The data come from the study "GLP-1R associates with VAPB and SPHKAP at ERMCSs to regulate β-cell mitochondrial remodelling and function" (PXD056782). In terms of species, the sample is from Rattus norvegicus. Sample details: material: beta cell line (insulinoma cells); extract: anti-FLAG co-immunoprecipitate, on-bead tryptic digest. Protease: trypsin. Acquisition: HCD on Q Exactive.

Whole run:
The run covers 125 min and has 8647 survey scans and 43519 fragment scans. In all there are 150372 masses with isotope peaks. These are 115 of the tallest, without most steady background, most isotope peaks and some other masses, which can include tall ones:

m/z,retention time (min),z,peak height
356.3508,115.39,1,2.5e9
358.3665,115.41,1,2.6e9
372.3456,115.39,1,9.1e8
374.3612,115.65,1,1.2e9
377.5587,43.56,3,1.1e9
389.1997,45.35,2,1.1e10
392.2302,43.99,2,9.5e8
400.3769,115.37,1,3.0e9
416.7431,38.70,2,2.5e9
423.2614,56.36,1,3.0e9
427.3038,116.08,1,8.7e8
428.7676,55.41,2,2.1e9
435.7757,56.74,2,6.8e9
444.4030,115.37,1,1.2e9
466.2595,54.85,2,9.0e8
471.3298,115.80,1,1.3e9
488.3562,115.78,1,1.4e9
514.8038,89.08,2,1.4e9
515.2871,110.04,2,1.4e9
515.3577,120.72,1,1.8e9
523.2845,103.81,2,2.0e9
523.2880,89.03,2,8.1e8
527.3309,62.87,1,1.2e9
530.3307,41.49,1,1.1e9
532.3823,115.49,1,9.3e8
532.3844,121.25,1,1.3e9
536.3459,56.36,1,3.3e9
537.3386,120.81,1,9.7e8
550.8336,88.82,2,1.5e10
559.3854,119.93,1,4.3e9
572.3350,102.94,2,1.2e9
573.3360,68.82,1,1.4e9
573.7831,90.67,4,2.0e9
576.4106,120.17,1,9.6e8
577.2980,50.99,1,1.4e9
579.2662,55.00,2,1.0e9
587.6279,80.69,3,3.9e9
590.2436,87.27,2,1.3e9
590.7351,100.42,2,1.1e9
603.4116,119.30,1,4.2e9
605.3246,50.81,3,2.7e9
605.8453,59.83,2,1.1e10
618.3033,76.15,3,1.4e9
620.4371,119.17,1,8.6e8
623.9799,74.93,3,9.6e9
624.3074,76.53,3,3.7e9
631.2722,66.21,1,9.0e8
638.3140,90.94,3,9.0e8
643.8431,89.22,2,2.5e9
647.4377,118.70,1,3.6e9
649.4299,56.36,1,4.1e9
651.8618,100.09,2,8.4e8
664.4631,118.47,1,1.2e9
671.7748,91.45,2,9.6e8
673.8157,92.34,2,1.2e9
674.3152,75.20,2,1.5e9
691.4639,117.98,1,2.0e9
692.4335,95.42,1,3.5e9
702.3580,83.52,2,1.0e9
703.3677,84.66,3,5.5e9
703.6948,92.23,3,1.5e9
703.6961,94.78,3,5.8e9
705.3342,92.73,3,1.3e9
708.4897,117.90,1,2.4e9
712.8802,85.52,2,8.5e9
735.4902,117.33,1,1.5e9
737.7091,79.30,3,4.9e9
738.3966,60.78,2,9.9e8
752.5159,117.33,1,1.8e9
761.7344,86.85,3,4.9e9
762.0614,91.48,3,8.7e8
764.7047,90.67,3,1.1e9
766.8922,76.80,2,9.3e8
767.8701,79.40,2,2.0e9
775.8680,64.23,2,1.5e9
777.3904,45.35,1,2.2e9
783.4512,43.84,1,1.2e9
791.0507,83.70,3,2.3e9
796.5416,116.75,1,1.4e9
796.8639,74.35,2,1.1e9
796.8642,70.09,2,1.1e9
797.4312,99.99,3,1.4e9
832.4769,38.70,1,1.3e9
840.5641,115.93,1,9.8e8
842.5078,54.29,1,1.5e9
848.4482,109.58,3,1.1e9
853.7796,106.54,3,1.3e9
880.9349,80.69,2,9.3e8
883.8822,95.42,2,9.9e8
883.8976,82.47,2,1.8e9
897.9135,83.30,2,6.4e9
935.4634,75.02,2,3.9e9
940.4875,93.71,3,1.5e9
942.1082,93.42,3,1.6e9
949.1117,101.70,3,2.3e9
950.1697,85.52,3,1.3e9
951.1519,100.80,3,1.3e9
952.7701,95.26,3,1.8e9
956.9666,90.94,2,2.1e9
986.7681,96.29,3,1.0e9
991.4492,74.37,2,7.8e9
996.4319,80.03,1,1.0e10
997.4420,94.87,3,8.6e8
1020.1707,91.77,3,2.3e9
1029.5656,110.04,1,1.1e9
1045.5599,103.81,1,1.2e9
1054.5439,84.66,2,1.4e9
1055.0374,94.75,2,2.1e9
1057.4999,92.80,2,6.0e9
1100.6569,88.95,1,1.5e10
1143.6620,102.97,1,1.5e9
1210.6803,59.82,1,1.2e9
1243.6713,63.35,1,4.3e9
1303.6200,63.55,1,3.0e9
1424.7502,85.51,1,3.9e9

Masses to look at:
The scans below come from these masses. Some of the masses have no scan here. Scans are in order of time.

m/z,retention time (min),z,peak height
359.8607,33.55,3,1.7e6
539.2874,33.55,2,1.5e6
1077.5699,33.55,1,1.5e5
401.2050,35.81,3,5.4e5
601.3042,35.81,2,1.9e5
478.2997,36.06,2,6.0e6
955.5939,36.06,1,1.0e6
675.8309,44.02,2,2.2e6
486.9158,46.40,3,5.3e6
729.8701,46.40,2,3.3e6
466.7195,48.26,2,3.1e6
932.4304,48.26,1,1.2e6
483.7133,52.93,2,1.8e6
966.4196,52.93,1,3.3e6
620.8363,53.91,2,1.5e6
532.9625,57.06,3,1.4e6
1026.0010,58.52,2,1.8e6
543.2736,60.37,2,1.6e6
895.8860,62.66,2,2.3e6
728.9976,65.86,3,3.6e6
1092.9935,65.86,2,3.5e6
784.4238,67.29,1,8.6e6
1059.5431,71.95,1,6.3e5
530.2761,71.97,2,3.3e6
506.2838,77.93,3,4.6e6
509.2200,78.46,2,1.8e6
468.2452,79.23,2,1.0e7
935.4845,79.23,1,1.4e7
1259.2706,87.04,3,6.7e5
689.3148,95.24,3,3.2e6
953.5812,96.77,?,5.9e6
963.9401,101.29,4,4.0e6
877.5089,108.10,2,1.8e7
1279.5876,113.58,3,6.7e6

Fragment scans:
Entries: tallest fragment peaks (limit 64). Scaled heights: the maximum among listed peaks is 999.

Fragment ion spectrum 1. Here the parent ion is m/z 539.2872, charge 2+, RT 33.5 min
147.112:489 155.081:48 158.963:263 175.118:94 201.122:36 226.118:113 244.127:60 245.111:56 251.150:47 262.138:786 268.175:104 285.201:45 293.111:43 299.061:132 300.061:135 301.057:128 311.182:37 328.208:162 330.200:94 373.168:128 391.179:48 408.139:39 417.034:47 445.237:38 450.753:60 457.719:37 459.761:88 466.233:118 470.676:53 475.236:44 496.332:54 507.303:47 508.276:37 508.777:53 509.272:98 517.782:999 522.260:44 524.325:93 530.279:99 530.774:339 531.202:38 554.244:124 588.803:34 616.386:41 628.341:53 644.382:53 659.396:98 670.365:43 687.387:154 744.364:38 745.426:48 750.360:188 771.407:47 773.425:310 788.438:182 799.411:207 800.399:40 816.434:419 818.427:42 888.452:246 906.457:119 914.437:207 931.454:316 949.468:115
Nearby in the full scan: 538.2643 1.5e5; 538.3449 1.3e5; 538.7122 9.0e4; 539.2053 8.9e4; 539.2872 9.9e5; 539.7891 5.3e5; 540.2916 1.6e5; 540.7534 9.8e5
Marked peaks: {"147.11": "y1 +K", "262.14": "y2 +D", "391.18": "y3 +E", "554.24": "y4 +Y", "750.36": "y6 +PV", "906.46": "y7 +R", "328.21": "b2 +(carb)-KR", "524.33": "b4 +PV", "687.39": "b5 +Y", "816.43": "b6 +E", "931.45": "b7 +D", "466.23": "b7++", "244.13": "y2-H2O", "245.11": "y2-NH3", "373.17": "y3-H2O", "888.45": "y7-H2O", "311.18": "b2-NH3", "507.30": "b4-NH3", "670.37": "b5-NH3", "799.41": "b6-NH3", "914.44": "b7-NH3", "457.72": "b7-NH3++", "496.33": "a4", "659.40": "a5", "788.44": "a6", "530.28": "p-H2O++", "530.77": "p-NH3++", "293.11": "internal-YE", "408.14": "internal-YED"}
Matches: {"(carb)-KRPVYEDK": "90%"}

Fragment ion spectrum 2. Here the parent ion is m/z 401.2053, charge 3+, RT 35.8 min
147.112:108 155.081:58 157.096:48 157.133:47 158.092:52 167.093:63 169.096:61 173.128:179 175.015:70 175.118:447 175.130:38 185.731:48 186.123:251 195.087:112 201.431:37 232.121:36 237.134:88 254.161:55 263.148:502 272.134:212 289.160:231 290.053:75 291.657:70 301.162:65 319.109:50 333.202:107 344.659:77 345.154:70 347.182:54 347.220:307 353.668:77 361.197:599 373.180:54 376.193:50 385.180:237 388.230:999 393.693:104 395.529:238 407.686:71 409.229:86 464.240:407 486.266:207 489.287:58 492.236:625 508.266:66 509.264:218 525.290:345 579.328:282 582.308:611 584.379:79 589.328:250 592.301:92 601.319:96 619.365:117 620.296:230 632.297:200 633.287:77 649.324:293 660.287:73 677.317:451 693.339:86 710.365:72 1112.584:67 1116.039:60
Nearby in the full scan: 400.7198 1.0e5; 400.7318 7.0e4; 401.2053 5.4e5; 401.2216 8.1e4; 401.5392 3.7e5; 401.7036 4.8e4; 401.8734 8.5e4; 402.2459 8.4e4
Marked peaks: {"175.12": "y1 +R", "289.16": "y2 +N", "388.23": "y3 +V", "525.29": "y4 +H", "263.15": "y4++", "582.31": "y5 +G", "291.66": "y5++", "710.37": "y6 +Q", "361.20": "b3 +RGF", "492.24": "b4 +M", "620.30": "b5 +Q", "677.32": "b6 +G", "407.69": "b7++ +H", "158.09": "y1-NH3", "272.13": "y2-NH3", "508.27": "y4-NH3", "693.34": "y6-NH3", "660.29": "b6-NH3", "333.20": "a3", "464.24": "a4", "592.30": "a5", "649.32": "a6", "395.53": "p-NH3+++", "167.09": "internal-GH-CO", "195.09": "internal-GH", "237.13": "internal-HV"}
Matches: {"RGFMQGHVNR": "99%"}

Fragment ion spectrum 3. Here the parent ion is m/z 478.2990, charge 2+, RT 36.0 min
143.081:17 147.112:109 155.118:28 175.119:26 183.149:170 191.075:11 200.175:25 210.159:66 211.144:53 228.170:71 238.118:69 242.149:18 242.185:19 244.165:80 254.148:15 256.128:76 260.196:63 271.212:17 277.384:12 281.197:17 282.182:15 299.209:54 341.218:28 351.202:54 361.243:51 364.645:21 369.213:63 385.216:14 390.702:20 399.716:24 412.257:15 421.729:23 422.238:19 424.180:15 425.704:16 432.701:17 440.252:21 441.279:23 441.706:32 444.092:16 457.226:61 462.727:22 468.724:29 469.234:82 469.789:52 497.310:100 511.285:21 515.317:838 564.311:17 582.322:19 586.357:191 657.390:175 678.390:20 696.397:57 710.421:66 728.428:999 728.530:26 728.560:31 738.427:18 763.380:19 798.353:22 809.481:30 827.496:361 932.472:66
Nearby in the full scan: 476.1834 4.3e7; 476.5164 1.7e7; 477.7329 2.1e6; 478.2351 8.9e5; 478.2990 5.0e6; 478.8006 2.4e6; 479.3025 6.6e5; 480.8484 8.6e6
Marked peaks: {"147.11": "y1 +K", "260.20": "y2 +L", "361.24": "y3 +T", "515.32": "y5 +PG", "586.36": "y6 +A", "657.39": "y7 +A", "728.43": "y8 +A", "827.50": "y9 +V", "228.17": "b2 +KV", "299.21": "b3 +A", "441.28": "b5 +AA", "696.40": "b8 +PGT", "809.48": "b9 +L", "242.19": "y2-H2O", "497.31": "y5-H2O", "710.42": "y8-H2O", "210.16": "b2-H2O", "211.14": "b2-NH3", "281.20": "b3-H2O", "282.18": "b3-NH3", "678.39": "b8-H2O", "200.18": "a2", "271.21": "a3", "469.79": "p-NH3++", "143.08": "internal-AA", "238.12": "internal-PGT-H2O", "242.15": "internal-VAA", "256.13": "internal-PGT", "369.21": "internal-PGTL"}
Matches: {"KVAAAPGTLK": "99%"}

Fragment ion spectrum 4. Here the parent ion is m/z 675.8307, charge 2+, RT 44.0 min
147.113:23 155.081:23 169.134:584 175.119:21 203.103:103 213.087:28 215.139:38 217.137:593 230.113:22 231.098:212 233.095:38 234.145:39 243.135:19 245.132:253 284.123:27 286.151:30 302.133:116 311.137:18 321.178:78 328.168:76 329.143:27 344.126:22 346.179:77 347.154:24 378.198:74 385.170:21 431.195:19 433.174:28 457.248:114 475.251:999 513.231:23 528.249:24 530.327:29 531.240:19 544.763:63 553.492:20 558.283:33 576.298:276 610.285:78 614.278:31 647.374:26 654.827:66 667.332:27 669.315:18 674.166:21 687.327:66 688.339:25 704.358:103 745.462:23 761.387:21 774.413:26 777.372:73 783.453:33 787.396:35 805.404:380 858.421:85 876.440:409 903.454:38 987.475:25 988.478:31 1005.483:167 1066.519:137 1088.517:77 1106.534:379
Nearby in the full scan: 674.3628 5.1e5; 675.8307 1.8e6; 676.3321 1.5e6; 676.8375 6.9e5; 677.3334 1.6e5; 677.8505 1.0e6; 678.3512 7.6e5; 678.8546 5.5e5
Marked peaks: {"147.11": "y1 +K", "234.15": "y2 +S", "321.18": "y3 +S", "378.20": "y4 +G", "475.25": "y5 +P", "576.30": "y6 +T", "704.36": "y7 +Q", "805.40": "y8 +T", "876.44": "y9 +A", "1005.48": "y10 +E", "1106.53": "y11 +T", "245.13": "b2 +LM", "346.18": "b3 +T", "558.28": "y6-H2O", "687.33": "y7-NH3", "787.40": "y8-H2O", "987.48": "y10-H2O", "1088.52": "y11-H2O", "544.76": "y11-H2O++", "610.29": "y12-H2O++", "328.17": "b3-H2O", "528.25": "b5-H2O", "217.14": "a2", "155.08": "internal-PG", "203.10": "internal-TE-CO", "213.09": "internal-TE-H2O", "230.11": "internal-TQ", "231.10": "internal-TE", "233.10": "internal-MT", "284.12": "internal-TEA-H2O", "302.13": "internal-TEA", "329.14": "internal-PGSS", "433.17": "internal-MTEA", "988.48": "y10-H2O 13C"}
Matches: {"LMTEATQTPGSSK": "99%"}

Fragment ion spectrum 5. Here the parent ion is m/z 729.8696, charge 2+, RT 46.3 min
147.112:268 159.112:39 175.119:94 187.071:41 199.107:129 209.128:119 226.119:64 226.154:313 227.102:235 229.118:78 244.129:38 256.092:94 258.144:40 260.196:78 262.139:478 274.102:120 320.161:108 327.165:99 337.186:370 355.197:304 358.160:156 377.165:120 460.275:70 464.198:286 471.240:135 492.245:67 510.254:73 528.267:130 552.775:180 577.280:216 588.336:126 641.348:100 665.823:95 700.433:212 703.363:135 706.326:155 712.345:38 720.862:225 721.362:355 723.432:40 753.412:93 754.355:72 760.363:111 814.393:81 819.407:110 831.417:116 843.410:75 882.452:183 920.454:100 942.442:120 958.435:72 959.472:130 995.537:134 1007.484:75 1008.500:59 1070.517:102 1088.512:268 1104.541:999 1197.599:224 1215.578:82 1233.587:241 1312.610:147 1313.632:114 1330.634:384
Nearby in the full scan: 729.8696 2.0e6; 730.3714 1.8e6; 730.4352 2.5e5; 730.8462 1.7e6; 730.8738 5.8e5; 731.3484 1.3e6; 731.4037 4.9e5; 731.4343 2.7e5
Marked peaks: {"147.11": "y1 +K", "262.14": "y2 +D", "377.17": "y3 +D", "464.20": "y4 +S", "577.28": "y5 +I", "706.33": "y6 +E", "819.41": "y7 +L", "920.45": "y8 +T", "1007.48": "y9 +S", "1104.54": "y10 +P", "552.78": "y10++", "1233.59": "y11 +E", "1330.63": "y12 +P", "665.82": "y12++", "226.15": "b2 +KP", "355.20": "b3 +E", "753.41": "b7", "882.45": "b8 +E", "995.54": "b9 +I", "1197.60": "b11 +SD", "1312.61": "b12 +D", "244.13": "y2-H2O", "1215.58": "y11-H2O", "209.13": "b2-NH3", "337.19": "b3-H2O", "720.86": "p-H2O++", "721.36": "p-NH3++", "199.11": "internal-PE-CO", "227.10": "internal-PE", "528.27": "internal-PSTLE", "641.35": "internal-PSTLEI"}
Matches: {"KPEPSTLEISDDK": "99%"}
Probably co-isolated: ADSVEQQDGAALEK, 2+, precursor 730.85. Ions: b2 187.07, b3 274.10, y4 460.28, y6 588.34, y7 703.36, y8 831.42, y9 959.47, y10 1088.51

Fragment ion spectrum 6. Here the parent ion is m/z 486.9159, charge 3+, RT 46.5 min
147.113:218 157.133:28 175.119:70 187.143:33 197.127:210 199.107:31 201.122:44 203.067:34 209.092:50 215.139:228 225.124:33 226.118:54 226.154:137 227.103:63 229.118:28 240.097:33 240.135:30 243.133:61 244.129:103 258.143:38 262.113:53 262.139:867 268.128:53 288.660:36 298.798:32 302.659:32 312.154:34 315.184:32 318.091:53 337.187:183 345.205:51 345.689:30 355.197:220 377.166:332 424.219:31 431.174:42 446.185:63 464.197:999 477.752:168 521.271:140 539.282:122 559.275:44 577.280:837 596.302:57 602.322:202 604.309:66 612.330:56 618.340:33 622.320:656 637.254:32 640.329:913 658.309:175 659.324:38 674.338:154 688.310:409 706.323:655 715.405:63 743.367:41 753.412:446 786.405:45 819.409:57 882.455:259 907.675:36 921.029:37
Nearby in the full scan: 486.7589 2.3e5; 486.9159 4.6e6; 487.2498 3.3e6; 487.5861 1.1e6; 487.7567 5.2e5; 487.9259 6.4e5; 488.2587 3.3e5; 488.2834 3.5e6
Same neutral mass as scan 5, at another charge and at about the same time. Shared peaks include that scan's b8, y1, y2, y3, y4, y5, y6 and y7.
Marked peaks: {"147.11": "y1 +K", "262.14": "y2 +D", "377.17": "y3 +D", "464.20": "y4 +S", "577.28": "y5 +I", "706.32": "y6 +E", "819.41": "y7 +L", "226.15": "b2 +KP", "355.20": "b3 +E", "539.28": "b5 +PS", "640.33": "b6 +T", "753.41": "b7 +L", "882.46": "b8 +E", "244.13": "y2-H2O", "446.19": "y4-H2O", "559.28": "y5-H2O", "688.31": "y6-H2O", "337.19": "b3-H2O", "521.27": "b5-H2O", "622.32": "b6-H2O", "312.15": "b6-NH3++", "612.33": "a6", "187.14": "internal-TL-CO", "197.13": "internal-TL-H2O", "199.11": "internal-PE-CO", "201.12": "internal-IS", "203.07": "internal-SD", "209.09": "internal-PE-H2O", "215.14": "internal-TL", "225.12": "internal-LE-H2O", "227.10": "internal-PE", "243.13": "internal-LE", "318.09": "internal-SDD", "431.17": "internal-ISDD"}
Matches: {"KPEPSTLEISDDK": "99%"}

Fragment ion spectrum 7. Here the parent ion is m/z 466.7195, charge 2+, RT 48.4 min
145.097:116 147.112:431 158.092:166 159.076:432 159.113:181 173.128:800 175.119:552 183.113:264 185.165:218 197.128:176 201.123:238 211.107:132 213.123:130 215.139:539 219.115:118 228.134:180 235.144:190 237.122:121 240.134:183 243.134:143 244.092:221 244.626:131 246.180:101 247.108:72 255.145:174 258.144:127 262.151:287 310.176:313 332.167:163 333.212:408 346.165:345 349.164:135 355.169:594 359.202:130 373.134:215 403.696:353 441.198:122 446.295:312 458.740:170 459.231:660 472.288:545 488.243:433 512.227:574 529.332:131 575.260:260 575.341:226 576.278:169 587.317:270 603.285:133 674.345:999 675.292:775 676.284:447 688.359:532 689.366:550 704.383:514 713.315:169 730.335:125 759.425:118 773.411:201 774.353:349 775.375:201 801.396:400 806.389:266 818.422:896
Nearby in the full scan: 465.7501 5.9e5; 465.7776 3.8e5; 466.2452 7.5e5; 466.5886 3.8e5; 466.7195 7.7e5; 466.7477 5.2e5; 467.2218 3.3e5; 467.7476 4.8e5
Marked peaks: {"175.12": "y1 +R", "349.16": "y3 +CA", "512.23": "y4 +Y", "675.29": "y5 +Y", "774.35": "y6 +V", "159.08": "b2 +SA", "258.14": "b3 +V", "158.09": "y1-NH3", "240.13": "b3-H2O"}
Matches: {"SAVYYCAR": "99%"}

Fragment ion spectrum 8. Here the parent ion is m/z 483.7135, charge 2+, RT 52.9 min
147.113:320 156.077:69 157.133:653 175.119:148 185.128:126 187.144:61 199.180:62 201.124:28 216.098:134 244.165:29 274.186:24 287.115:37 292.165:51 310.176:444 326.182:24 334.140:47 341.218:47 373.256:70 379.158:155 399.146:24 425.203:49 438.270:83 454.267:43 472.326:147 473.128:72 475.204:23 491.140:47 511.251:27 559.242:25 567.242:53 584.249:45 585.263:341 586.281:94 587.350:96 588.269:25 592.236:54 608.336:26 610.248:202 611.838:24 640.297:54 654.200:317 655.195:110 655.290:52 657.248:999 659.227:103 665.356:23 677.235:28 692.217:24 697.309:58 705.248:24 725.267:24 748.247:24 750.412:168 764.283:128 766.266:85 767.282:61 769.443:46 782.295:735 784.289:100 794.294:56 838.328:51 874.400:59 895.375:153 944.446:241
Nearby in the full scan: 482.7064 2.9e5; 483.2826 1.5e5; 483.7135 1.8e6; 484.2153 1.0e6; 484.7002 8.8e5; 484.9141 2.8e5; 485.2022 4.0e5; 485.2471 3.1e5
Marked peaks: {"147.11": "y1 +K", "310.18": "y2 +Y", "425.20": "y3 +D", "588.27": "y4 +Y", "782.30": "y6 +GD(na)", "895.38": "y7 +L", "185.13": "b2 +AL", "379.16": "b4 +GD(na)", "657.25": "b6 +YD", "292.17": "y2-H2O", "764.28": "y6-H2O", "157.13": "a2", "473.13": "internal-GD(na)YD"}
Matches: {"ALGDYDYK and a sodium ion in place of a proton (+21.982 Da), position not fixed by the fragments": "90%"}

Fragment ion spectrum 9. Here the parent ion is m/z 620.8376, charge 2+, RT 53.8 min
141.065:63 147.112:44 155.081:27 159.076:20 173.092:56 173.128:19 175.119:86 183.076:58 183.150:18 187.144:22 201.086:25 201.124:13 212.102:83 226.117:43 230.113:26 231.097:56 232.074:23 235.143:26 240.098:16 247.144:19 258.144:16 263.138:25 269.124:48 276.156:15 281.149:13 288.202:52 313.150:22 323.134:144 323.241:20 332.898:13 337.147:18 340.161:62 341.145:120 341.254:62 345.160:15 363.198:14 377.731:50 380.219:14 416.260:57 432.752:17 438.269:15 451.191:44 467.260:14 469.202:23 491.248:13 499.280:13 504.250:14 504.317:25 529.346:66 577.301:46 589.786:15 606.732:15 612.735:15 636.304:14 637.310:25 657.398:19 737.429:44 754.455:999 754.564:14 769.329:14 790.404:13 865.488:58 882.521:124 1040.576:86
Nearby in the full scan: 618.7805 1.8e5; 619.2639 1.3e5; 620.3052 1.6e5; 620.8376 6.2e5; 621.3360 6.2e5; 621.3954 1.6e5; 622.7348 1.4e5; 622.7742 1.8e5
Marked peaks: {"175.12": "y1 +R", "288.20": "y2 +I", "416.26": "y3 +Q", "529.35": "y4 +L", "657.40": "y5 +Q", "754.46": "y6 +P", "377.73": "y6++", "882.52": "y7 +Q", "1040.58": "y9 +GT", "201.09": "b2 +EA", "737.43": "y6-NH3", "865.49": "y7-NH3", "183.08": "b2-H2O", "240.10": "b3-H2O", "341.15": "b4-H2O", "469.20": "b5-H2O", "173.09": "a2", "230.11": "a3", "141.07": "internal-GT-H2O", "159.08": "internal-GT", "226.12": "internal-QP", "467.26": "internal-QPQL"}
Matches: {"EAGTQPQLQIR": "99%"}

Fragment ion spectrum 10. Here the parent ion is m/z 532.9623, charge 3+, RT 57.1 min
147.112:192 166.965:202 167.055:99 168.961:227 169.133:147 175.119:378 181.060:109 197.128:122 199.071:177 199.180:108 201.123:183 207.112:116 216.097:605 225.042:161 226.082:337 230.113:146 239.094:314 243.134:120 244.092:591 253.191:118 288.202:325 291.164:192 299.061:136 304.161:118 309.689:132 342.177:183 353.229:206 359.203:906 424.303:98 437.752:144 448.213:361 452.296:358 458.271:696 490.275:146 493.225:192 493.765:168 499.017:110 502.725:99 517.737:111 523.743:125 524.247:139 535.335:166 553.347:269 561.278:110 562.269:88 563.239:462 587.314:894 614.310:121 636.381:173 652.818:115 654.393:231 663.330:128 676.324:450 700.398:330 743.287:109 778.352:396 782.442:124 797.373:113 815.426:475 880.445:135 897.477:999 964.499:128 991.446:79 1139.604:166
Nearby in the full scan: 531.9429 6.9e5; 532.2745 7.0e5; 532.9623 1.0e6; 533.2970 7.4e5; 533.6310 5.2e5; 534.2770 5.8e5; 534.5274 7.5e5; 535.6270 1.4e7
Marked peaks: {"175.12": "y1 +R", "359.20": "y3 +PS", "458.27": "y4 +V", "587.31": "y5 +E", "700.40": "y6 +L", "815.43": "y7 +D", "353.23": "b3 +RPV", "452.30": "b4 +V", "553.35": "b5 +T", "654.39": "b6 +T", "897.48": "b8 +QD", "1139.60": "b10 +LE", "342.18": "y3-NH3", "614.31": "y11-NH3++", "535.34": "b5-H2O", "636.38": "b6-H2O", "880.45": "b8-NH3", "424.30": "a4", "169.13": "internal-PV-CO", "197.13": "internal-PV", "201.12": "internal-VT", "216.10": "internal-QD-CO", "230.11": "internal-TQ", "243.13": "internal-LE", "244.09": "internal-QD"}
Matches: {"RPVVTTQDLEVPSR": "99%"}

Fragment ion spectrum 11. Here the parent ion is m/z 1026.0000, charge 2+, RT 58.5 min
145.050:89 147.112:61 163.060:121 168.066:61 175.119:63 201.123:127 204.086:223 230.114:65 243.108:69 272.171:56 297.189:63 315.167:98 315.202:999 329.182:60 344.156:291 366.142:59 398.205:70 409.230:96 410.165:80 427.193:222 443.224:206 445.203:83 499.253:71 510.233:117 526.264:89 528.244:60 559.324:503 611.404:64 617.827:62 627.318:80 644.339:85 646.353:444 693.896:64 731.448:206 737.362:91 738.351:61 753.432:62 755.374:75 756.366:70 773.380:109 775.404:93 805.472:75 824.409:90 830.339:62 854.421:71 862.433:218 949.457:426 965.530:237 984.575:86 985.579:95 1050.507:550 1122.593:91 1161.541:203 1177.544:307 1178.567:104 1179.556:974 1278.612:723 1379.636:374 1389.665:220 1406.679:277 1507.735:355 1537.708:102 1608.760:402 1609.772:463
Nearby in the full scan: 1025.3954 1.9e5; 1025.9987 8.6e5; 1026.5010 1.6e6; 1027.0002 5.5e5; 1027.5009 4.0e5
Marked peaks: {"147.11": "y1 +K", "315.20": "y3 +PA", "559.32": "y5 +PF", "646.35": "y6 +S", "775.40": "y7 +E", "862.43": "y8 +S", "949.46": "y9 +S", "1050.51": "y10 +T", "1179.56": "y11 +E", "1278.61": "y12 +V", "1406.68": "y13 +Q", "1507.74": "y14 +T", "1608.76": "y15 +T", "201.12": "b2 +VT", "315.17": "b4 +GG", "443.22": "b5 +Q", "773.38": "b8 +TTQ", "297.19": "y3-H2O", "1161.54": "y11-H2O", "1389.67": "y13-NH3", "526.26": "b6-H2O", "627.32": "b7-H2O", "755.37": "b8-H2O", "854.42": "b9-H2O", "230.11": "internal-QT", "243.11": "internal-GGQ", "329.18": "internal-TQV", "344.16": "internal-TGGQ", "1609.77": "y15 13C"}
Matches: {"VTGGQTTQVETSSESPFPAK": "99%"}

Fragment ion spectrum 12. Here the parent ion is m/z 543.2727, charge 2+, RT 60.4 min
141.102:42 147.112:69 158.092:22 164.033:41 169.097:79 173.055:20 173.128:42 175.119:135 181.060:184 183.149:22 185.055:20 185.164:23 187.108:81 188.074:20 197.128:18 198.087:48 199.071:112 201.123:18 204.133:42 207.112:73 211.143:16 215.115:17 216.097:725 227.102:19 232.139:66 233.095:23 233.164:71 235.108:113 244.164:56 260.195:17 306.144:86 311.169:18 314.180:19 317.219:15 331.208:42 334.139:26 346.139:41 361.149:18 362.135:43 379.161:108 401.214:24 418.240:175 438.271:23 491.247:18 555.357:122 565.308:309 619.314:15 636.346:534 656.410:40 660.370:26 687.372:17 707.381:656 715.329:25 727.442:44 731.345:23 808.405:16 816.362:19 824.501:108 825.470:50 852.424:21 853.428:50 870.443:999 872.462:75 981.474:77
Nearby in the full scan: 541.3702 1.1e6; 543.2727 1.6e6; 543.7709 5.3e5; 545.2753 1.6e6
Marked peaks: {"175.12": "y1 +R", "232.14": "y2 +G", "331.21": "y3 +V", "418.24": "y4 +S", "565.31": "y5 +F", "636.35": "y6 +A", "707.38": "y7 +A", "870.44": "y8 +Y", "216.10": "b2 +SQ", "379.16": "b3 +Y", "158.09": "y1-NH3", "215.12": "y2-NH3", "314.18": "y3-NH3", "401.21": "y4-NH3", "619.31": "y6-NH3", "981.47": "y9-NH3", "491.25": "y9-NH3++", "198.09": "b2-H2O", "199.07": "b2-NH3", "361.15": "b3-H2O", "362.14": "b3-NH3", "169.10": "internal-SV-H2O", "187.11": "internal-SV", "207.11": "internal-YA-CO", "235.11": "internal-YA", "306.14": "internal-YAA"}
Matches: {"SQYAAFSVGR": "99%"}

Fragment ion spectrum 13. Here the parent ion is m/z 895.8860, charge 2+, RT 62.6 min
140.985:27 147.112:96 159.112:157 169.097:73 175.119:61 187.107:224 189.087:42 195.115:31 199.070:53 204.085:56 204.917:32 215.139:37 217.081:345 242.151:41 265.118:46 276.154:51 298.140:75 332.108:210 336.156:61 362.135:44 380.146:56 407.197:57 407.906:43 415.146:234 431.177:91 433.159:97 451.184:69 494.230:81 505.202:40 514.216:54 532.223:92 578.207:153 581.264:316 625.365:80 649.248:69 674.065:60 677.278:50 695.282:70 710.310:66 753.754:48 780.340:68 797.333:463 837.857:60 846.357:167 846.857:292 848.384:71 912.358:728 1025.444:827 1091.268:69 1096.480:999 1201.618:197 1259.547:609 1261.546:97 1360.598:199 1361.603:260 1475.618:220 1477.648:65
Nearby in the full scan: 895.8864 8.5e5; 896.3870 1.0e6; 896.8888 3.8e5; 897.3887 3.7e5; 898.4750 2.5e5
Marked peaks: {"147.11": "y1 +K", "276.15": "y2 +E", "407.20": "y3 +M", "494.23": "y4 +S", "581.26": "y5 +S", "710.31": "y6 +E", "797.33": "y7 +S", "912.36": "y8 +D", "1025.44": "y9 +L", "1096.48": "y10 +A", "1259.55": "y11 +Y", "1360.60": "y12 +T", "1475.62": "y13 +D", "846.36": "y15++ +SE", "187.11": "b2 +VS", "431.18": "b4 +ED", "532.22": "b5 +T", "695.28": "b6 +Y", "169.10": "b2-H2O", "298.14": "b3-H2O", "514.22": "b5-H2O", "677.28": "b6-H2O", "159.11": "a2", "189.09": "internal-SE-CO", "199.07": "internal-SE-H2O", "217.08": "internal-SE", "265.12": "internal-TY", "332.11": "internal-SED", "336.16": "internal-TYA", "362.14": "internal-DTY-H2O", "380.15": "internal-DTY", "433.16": "internal-SEDT", "451.18": "internal-DTYA", "846.86": "y15++ 13C", "1361.60": "y12 13C"}
Matches: {"VSEDTYALDSESSMEK": "99%"}

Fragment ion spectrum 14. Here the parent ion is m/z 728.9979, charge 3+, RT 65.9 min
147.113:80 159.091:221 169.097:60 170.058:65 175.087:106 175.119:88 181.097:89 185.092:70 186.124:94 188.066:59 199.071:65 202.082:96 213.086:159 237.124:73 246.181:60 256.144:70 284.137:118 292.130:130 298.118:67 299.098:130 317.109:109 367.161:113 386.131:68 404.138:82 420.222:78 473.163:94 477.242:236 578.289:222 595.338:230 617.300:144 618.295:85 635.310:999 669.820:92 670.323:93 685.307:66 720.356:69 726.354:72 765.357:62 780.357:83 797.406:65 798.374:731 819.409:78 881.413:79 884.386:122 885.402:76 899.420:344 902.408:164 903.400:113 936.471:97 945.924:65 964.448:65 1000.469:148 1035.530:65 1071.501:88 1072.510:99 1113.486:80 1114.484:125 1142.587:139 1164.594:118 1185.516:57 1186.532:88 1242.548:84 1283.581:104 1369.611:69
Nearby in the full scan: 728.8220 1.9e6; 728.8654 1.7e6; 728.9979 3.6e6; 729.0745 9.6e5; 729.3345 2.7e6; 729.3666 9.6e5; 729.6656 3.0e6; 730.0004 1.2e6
Marked peaks: {"175.12": "y1 +R", "420.22": "y4 +SAS", "477.24": "y5 +G", "578.29": "y6 +T", "635.31": "y7 +G", "798.37": "y8 +Y", "899.42": "y9 +T", "1000.47": "y10 +T", "1071.50": "y11 +A", "1186.53": "y12 +D", "1283.58": "y13 +P", "188.07": "b2 +(carb)-GS", "317.11": "b3 +E", "404.14": "b4 +S", "902.41": "b8", "1114.48": "b10 +PD", "1185.52": "b11 +A", "617.30": "y7-H2O", "780.36": "y8-H2O", "881.41": "y9-H2O", "170.06": "b2-H2O", "299.10": "b3-H2O", "386.13": "b4-H2O", "473.16": "b5-H2O", "884.39": "b8-H2O", "1369.61": "b13-H2O", "685.31": "b13-H2O++", "185.09": "internal-PD-CO", "213.09": "internal-PD", "256.14": "internal-PW-CO", "284.14": "internal-PW", "159.09": "imm. W", "1072.51": "y11 13C"}
Matches: {"(carb)-GSESSKPWPDATTYGTGSASR": "85%"}

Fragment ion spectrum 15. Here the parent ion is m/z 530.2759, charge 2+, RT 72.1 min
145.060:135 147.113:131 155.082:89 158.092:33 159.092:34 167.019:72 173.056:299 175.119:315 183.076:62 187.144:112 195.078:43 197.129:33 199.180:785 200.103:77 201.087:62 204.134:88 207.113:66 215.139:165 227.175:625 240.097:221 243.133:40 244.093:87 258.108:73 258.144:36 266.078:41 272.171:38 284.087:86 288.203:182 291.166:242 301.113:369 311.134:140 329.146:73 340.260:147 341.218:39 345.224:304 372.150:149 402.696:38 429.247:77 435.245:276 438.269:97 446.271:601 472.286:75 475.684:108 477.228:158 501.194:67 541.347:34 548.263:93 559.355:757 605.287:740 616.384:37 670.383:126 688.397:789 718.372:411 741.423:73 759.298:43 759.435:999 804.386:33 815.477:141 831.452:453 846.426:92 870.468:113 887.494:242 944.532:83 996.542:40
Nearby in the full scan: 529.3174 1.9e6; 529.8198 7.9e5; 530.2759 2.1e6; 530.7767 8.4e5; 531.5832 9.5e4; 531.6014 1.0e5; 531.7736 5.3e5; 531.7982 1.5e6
Marked peaks: {"175.12": "y1 +R", "288.20": "y2 +I", "345.22": "y3 +G", "446.27": "y4 +T", "559.36": "y5 +L", "688.40": "y6 +E", "759.44": "y7 +A", "887.49": "y8 +Q", "173.06": "b1 +(carb)-E", "301.11": "b2 +Q", "372.15": "b3 +A", "501.19": "b4 +E", "158.09": "y1-NH3", "429.25": "y4-NH3", "541.35": "y5-H2O", "670.38": "y6-H2O", "741.42": "y7-H2O", "870.47": "y8-NH3", "435.25": "y8-H2O++", "284.09": "b2-NH3", "145.06": "a1", "183.08": "internal-AE-H2O", "187.14": "internal-LT-CO", "197.13": "internal-LT-H2O", "200.10": "internal-QA", "201.09": "internal-AE", "215.14": "internal-LT", "243.13": "internal-EL", "311.13": "internal-QAE-H2O", "329.15": "internal-QAE"}
Matches: {"(carb)-EQAELTGIR": "90%"}

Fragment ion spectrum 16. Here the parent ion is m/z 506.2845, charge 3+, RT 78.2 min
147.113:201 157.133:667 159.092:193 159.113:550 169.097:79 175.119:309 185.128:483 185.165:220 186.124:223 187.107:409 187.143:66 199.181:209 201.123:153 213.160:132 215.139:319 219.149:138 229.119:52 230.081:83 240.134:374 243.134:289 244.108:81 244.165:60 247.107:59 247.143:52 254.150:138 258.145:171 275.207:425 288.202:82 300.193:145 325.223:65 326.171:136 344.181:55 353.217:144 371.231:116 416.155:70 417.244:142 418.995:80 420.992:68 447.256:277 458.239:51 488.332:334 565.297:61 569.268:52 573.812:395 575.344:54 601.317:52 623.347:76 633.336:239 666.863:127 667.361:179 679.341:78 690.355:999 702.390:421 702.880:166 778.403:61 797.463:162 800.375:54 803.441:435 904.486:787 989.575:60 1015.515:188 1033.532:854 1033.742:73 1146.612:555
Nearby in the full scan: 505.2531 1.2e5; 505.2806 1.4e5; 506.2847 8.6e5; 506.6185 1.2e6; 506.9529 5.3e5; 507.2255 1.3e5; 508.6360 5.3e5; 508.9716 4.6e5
Marked peaks: {"147.11": "y1 +K", "275.21": "y2 +K", "447.26": "y4 +GD", "633.34": "y5 +W", "690.36": "y6 +G", "803.44": "y7 +L", "904.49": "y8 +T", "1033.53": "y9 +E", "1146.61": "y10 +I", "573.81": "y10++", "623.35": "y11++ +V", "666.86": "y12++ +S", "702.39": "y13++ +A", "185.13": "b2 +IA", "371.23": "b4 +SV", "187.11": "y3-NH3++", "1015.52": "y9-H2O", "565.30": "y10-NH3++", "254.15": "b3-H2O", "353.22": "b4-H2O", "157.13": "a2", "244.17": "a3", "185.17": "internal-VI-CO", "187.14": "internal-TL-CO", "213.16": "internal-VI", "215.14": "internal-TL", "240.13": "internal-ASV-H2O", "243.13": "internal-IE", "244.11": "internal-GW", "258.15": "internal-ASV", "300.19": "internal-SVI", "326.17": "internal-IET-H2O", "344.18": "internal-IET", "416.16": "internal-GWGD", "458.24": "internal-TLGW", "159.09": "imm. W", "667.36": "y12++ 13C"}
Matches: {"IASVIETLGWGDKK": "99%"}

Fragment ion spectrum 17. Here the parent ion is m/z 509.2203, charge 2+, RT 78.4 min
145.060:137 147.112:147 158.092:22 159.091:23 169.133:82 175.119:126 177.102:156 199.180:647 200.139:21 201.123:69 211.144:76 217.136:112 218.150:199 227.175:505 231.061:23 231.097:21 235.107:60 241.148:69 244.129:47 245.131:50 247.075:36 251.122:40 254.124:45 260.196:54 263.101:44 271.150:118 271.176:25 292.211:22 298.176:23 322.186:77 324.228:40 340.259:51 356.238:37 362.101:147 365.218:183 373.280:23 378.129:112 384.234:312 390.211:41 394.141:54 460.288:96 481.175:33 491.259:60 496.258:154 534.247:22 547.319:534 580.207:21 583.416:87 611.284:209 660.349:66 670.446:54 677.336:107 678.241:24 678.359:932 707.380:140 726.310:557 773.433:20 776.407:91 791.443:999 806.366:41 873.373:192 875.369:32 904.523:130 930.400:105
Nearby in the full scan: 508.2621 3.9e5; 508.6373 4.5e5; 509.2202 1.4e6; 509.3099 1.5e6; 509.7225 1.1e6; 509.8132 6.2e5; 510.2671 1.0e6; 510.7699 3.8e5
Marked peaks: {"147.11": "y1 +K", "218.15": "y2 +A", "365.22": "y3 +F", "496.26": "y4 +M", "611.28": "y5 +D", "726.31": "y6 +D", "873.37": "y7 +F", "930.40": "y8 +G", "145.06": "b2 +SG", "200.14": "y2-H2O", "201.12": "y2-NH3", "362.10": "internal-DDM", "378.13": "internal-FDD", "394.14": "internal-DMF"}
Matches: {"SGFDDMFAK": "99%"}
Probably co-isolated: NRLPPEFSPLIIK, 3+, precursor 508.64. Ions: y2 260.20, b2 271.15, y3 373.28, b3 384.23, y5 583.42, y6 670.45, b6 707.38

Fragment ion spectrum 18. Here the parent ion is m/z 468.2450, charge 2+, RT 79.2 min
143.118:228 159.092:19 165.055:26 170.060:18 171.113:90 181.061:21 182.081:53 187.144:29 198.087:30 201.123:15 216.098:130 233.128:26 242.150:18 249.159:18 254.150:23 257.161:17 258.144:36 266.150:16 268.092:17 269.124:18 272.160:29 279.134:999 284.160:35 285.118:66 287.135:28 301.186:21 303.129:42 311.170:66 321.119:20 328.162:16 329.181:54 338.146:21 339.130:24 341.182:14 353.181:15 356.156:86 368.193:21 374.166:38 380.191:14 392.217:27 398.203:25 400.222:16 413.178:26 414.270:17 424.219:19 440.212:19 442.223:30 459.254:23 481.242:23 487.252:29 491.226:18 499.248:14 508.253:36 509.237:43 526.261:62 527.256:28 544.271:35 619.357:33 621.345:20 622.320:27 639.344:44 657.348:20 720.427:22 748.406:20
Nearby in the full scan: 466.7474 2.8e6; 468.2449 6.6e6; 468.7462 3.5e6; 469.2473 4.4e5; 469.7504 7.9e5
Marked peaks: {"182.08": "y1 +Y", "279.13": "y2 +P", "392.22": "y3 +L", "171.11": "b2 +GL", "258.14": "b3 +S", "544.27": "b6 +QSA", "368.19": "b4-H2O", "526.26": "b6-H2O", "639.34": "b7-H2O", "143.12": "a2", "198.09": "internal-SQ-H2O", "201.12": "internal-LS", "216.10": "internal-SQ", "254.15": "internal-SAL-H2O", "269.12": "internal-QSA-H2O", "272.16": "internal-SAL", "285.12": "internal-SQS-H2O", "287.14": "internal-QSA", "303.13": "internal-SQS", "311.17": "internal-LSQ-H2O", "329.18": "internal-LSQ", "374.17": "internal-SQSA"}
Matches: {"GLSQSALPY": "98%"}

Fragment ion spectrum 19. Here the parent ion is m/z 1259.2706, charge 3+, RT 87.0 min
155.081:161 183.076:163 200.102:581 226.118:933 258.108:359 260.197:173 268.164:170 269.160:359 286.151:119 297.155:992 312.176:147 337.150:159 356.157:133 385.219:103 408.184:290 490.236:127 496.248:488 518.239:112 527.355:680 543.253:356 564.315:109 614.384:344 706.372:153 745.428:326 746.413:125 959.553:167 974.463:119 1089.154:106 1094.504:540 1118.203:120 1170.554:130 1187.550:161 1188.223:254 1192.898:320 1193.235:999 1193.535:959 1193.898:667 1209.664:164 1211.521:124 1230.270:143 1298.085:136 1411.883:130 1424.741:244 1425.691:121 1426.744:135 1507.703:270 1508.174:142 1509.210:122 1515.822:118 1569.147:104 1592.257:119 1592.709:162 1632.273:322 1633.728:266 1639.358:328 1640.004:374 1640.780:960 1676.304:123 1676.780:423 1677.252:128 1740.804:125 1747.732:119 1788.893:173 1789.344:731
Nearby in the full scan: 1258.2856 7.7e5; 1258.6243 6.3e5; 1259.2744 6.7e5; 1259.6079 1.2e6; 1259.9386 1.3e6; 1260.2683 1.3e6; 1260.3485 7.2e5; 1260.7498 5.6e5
Marked peaks: {"260.20": "y2 +LK", "527.36": "y5 +PAV", "614.38": "y6 +S", "745.43": "y7 +M", "959.55": "y9 +TI", "1209.66": "y11 +SY", "1424.74": "y13 +SQ", "1425.69": "y28++", "1592.26": "y31++ +GLY", "1640.78": "y32++ +P", "1676.30": "y33++ +A", "1192.90": "y36+++ +PGA", "200.10": "b2 +AQ", "297.16": "b3 +P", "496.25": "b6 +GAA", "1632.27": "y32-NH3++", "183.08": "b2-NH3", "337.15": "b4-NH3", "408.18": "b5-NH3", "269.16": "a3", "226.12": "internal-PGA", "268.16": "internal-PGL", "1193.24": "y36+++ 13C"}
Matches: {"AQPGAAPGLYQQSAEGSSGQGTATNSQSYTIMSPAVLK and a sodium ion in place of a proton (+21.982 Da), position not fixed by the fragments": "40%"}

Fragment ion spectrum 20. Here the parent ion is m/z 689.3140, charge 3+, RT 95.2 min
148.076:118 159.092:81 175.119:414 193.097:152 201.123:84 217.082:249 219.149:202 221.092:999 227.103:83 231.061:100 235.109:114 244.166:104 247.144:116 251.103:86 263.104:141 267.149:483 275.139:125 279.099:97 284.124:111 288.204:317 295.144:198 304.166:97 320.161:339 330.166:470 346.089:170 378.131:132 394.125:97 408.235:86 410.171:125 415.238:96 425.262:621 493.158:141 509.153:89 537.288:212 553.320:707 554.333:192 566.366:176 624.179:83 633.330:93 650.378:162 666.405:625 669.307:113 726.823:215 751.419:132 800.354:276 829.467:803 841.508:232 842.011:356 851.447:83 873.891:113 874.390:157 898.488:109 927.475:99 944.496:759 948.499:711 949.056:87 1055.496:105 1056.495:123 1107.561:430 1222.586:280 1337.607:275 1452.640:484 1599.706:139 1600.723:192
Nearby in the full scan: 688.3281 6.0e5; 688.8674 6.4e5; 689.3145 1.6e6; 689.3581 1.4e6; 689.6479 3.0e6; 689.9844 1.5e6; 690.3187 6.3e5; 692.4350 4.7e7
Marked peaks: {"175.12": "y1 +R", "288.20": "y2 +L", "425.26": "y3 +H", "553.32": "y4 +Q", "666.41": "y5 +L", "829.47": "y6 +Y", "415.24": "y6++", "944.50": "y7 +D", "1107.56": "y8 +Y", "1222.59": "y9 +D", "1337.61": "y10 +D", "669.31": "y10++", "1452.64": "y11 +D", "726.82": "y11++", "1599.71": "y12 +F", "800.35": "y12++", "873.89": "y13++ +F", "221.09": "b2 +YG", "320.16": "b3 +V", "408.24": "y3-NH3", "927.48": "y7-NH3", "193.10": "a2", "219.15": "internal-VF-CO", "231.06": "internal-DD", "235.11": "internal-FD-CO", "247.14": "internal-VF", "251.10": "internal-DY-CO", "263.10": "internal-FD", "267.15": "internal-FF-CO", "279.10": "internal-DY", "295.14": "internal-FF", "304.17": "internal-GVF", "346.09": "internal-DDD", "378.13": "internal-FDD", "394.13": "internal-DDY", "410.17": "internal-FFD", "493.16": "internal-FDDD", "509.15": "internal-DDDY", "874.39": "y13++ 13C"}
Matches: {"YGVFFDDDYDYLQHLR": "99%"}

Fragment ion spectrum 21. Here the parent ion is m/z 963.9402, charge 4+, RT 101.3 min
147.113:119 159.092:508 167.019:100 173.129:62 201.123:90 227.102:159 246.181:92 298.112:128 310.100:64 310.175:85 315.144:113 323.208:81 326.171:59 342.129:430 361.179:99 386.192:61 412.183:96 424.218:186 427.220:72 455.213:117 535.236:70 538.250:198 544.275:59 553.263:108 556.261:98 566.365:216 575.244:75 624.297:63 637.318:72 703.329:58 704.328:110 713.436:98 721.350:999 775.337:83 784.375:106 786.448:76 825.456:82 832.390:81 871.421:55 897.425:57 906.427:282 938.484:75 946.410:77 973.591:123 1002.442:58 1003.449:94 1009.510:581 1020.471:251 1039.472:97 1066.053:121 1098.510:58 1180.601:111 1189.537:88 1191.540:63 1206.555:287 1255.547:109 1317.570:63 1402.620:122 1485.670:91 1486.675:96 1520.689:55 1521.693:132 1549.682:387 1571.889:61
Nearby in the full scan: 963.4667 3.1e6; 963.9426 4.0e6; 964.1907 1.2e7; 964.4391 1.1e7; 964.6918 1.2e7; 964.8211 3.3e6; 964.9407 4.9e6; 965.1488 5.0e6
Marked peaks: {"147.11": "y1 +K", "310.18": "y2 +Y", "424.22": "y3 +N", "553.26": "y4 +E", "624.30": "y5 +A", "721.35": "y6 +P", "361.18": "y6++", "906.43": "y8 +GQ", "1020.47": "y9 +N", "1206.56": "y10 +W", "1520.69": "y12 +WQ", "1039.47": "b9", "1255.55": "b11 +TD", "1402.62": "b12 +F", "1549.68": "b13 +F", "775.34": "b13++", "1002.44": "b17++", "703.33": "y6-H2O", "704.33": "y6-NH3", "832.39": "y7-NH3", "1003.45": "y9-NH3", "1189.54": "y10-NH3", "1317.57": "y11-NH3", "227.10": "b2-NH3", "326.17": "b3-NH3", "1521.69": "a13", "173.13": "internal-SL-CO", "201.12": "internal-SL", "315.14": "internal-WQ", "342.13": "internal-PED", "412.18": "internal-PAEN", "455.21": "internal-PEDI", "556.26": "internal-PEDIT", "575.24": "internal-PAENY", "159.09": "imm. W"}
Matches: {"DKVSLTC(triox)MITDFFPEDITVEWQWNGQPAENYK": "35%"}

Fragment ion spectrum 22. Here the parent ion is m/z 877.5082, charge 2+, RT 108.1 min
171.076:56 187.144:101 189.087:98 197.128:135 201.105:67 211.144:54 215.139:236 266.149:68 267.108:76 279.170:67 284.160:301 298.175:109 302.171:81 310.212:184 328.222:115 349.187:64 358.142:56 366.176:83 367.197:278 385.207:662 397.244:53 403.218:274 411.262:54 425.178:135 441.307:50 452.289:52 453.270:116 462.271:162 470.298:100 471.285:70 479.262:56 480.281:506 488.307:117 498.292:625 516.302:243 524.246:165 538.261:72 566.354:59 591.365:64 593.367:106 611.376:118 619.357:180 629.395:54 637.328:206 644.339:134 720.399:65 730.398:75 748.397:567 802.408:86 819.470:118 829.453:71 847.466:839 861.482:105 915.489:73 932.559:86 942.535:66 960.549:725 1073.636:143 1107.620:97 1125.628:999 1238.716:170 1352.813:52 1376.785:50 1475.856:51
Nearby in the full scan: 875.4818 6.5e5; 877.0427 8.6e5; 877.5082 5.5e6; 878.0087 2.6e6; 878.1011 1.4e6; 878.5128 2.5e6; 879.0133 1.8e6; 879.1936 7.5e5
Marked peaks: {"279.17": "y2 +IF", "644.34": "y5 +HEV", "802.41": "y7 +GT", "915.49": "y8 +L", "1125.63": "y10 +PL", "1238.72": "y11 +I", "189.09": "b2 +ST", "302.17": "b3 +L", "403.22": "b4 +T", "516.30": "b5 +L", "1376.79": "b13", "1475.86": "b14 +V", "1107.62": "y10-H2O", "171.08": "b2-H2O", "284.16": "b3-H2O", "385.21": "b4-H2O", "498.29": "b5-H2O", "611.38": "b6-H2O", "488.31": "a5", "310.21": "internal-LTL-H2O", "328.22": "internal-LTL", "366.18": "internal-HEV", "425.18": "internal-GTHE", "441.31": "internal-LTLI", "479.26": "internal-HEVI", "619.36": "internal-PLLGTH"}
Matches: {"STLTLIPLLGTHEVIF": "99%"}

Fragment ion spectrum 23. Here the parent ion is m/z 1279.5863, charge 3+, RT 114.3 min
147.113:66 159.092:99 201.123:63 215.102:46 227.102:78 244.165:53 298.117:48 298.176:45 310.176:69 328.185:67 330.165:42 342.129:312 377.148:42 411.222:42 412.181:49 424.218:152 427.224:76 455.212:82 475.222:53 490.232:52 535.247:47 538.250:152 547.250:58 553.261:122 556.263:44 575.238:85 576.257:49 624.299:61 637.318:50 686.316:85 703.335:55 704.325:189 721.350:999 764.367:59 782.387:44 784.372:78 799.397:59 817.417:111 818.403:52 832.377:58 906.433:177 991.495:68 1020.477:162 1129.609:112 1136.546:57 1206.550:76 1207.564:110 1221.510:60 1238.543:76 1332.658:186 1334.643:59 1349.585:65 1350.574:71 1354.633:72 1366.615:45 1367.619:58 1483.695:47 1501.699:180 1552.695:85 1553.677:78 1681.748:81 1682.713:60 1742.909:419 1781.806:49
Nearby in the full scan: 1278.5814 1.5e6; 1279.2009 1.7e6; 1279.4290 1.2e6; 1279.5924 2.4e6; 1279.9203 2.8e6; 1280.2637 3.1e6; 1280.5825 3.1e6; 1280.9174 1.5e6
Marked peaks: {"147.11": "y1 +K", "310.18": "y2 +Y", "424.22": "y3 +N", "553.26": "y4 +E", "624.30": "y5 +A", "721.35": "y6 +P", "906.43": "y8 +GQ", "1020.48": "y9 +N", "1238.54": "y10 +W(diox)", "1366.62": "y11 +Q", "1552.70": "y12 +W", "1681.75": "y13 +E", "991.50": "b9", "1207.56": "b11 +TD", "1354.63": "b12 +F", "1501.70": "b13 +F", "535.25": "y4-H2O", "703.34": "y6-H2O", "704.33": "y6-NH3", "832.38": "y7-NH3", "1221.51": "y10-NH3", "1349.59": "y11-NH3", "227.10": "b2-NH3", "1483.70": "b13-H2O", "201.12": "internal-SL", "330.17": "internal-ITD", "342.13": "internal-PED", "412.18": "internal-PAEN", "455.21": "internal-PEDI", "556.26": "internal-PEDIT", "159.09": "imm. W", "1367.62": "y11 13C"}
Matches: {"DKVSLTCMITDFFPEDITVEWQW(diox)NGQPAENYK": "90%"}

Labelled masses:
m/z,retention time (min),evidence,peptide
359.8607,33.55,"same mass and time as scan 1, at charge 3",(carb)-KRPVYEDK
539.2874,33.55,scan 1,(carb)-KRPVYEDK
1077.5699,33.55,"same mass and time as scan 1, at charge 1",(carb)-KRPVYEDK
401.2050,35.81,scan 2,RGFMQGHVNR
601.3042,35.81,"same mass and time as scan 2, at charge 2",RGFMQGHVNR
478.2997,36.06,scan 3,KVAAAPGTLK
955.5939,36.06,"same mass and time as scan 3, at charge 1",KVAAAPGTLK
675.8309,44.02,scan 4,LMTEATQTPGSSK
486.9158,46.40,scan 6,KPEPSTLEISDDK
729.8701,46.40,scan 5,KPEPSTLEISDDK
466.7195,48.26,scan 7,SAVYYCAR
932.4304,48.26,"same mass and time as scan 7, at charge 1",SAVYYCAR
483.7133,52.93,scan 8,ALGDYDYK with a sodium ion in place of a proton (+21.982 Da); the site is not settled
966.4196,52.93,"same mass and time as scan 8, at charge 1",ALGDYDYK + a sodium ion in place of a proton (+21.982 Da) (site open)
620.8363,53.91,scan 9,EAGTQPQLQIR
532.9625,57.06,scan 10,RPVVTTQDLEVPSR
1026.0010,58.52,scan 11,VTGGQTTQVETSSESPFPAK
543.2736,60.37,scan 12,SQYAAFSVGR
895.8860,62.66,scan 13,VSEDTYALDSESSMEK
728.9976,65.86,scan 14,(carb)-GSESSKPWPDATTYGTGSASR
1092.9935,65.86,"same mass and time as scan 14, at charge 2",(carb)-GSESSKPWPDATTYGTGSASR
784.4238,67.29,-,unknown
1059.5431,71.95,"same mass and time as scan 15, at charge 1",(carb)-EQAELTGIR
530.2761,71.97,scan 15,(carb)-EQAELTGIR
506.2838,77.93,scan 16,IASVIETLGWGDKK
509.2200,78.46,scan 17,SGFDDMFAK
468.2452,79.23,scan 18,GLSQSALPY
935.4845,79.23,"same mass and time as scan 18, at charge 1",GLSQSALPY
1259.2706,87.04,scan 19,"AQPGAAPGLYQQSAEGSSGQGTATNSQSYTIMSPAVLK plus a sodium ion in place of a proton (+21.982 Da), site not determined (only a guess)"
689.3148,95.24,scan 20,YGVFFDDDYDYLQHLR
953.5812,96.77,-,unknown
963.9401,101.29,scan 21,DKVSLTC(triox)MITDFFPEDITVEWQWNGQPAENYK (only a guess)
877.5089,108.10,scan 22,STLTLIPLLGTHEVIF
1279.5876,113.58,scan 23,DKVSLTCMITDFFPEDITVEWQW(diox)NGQPAENYK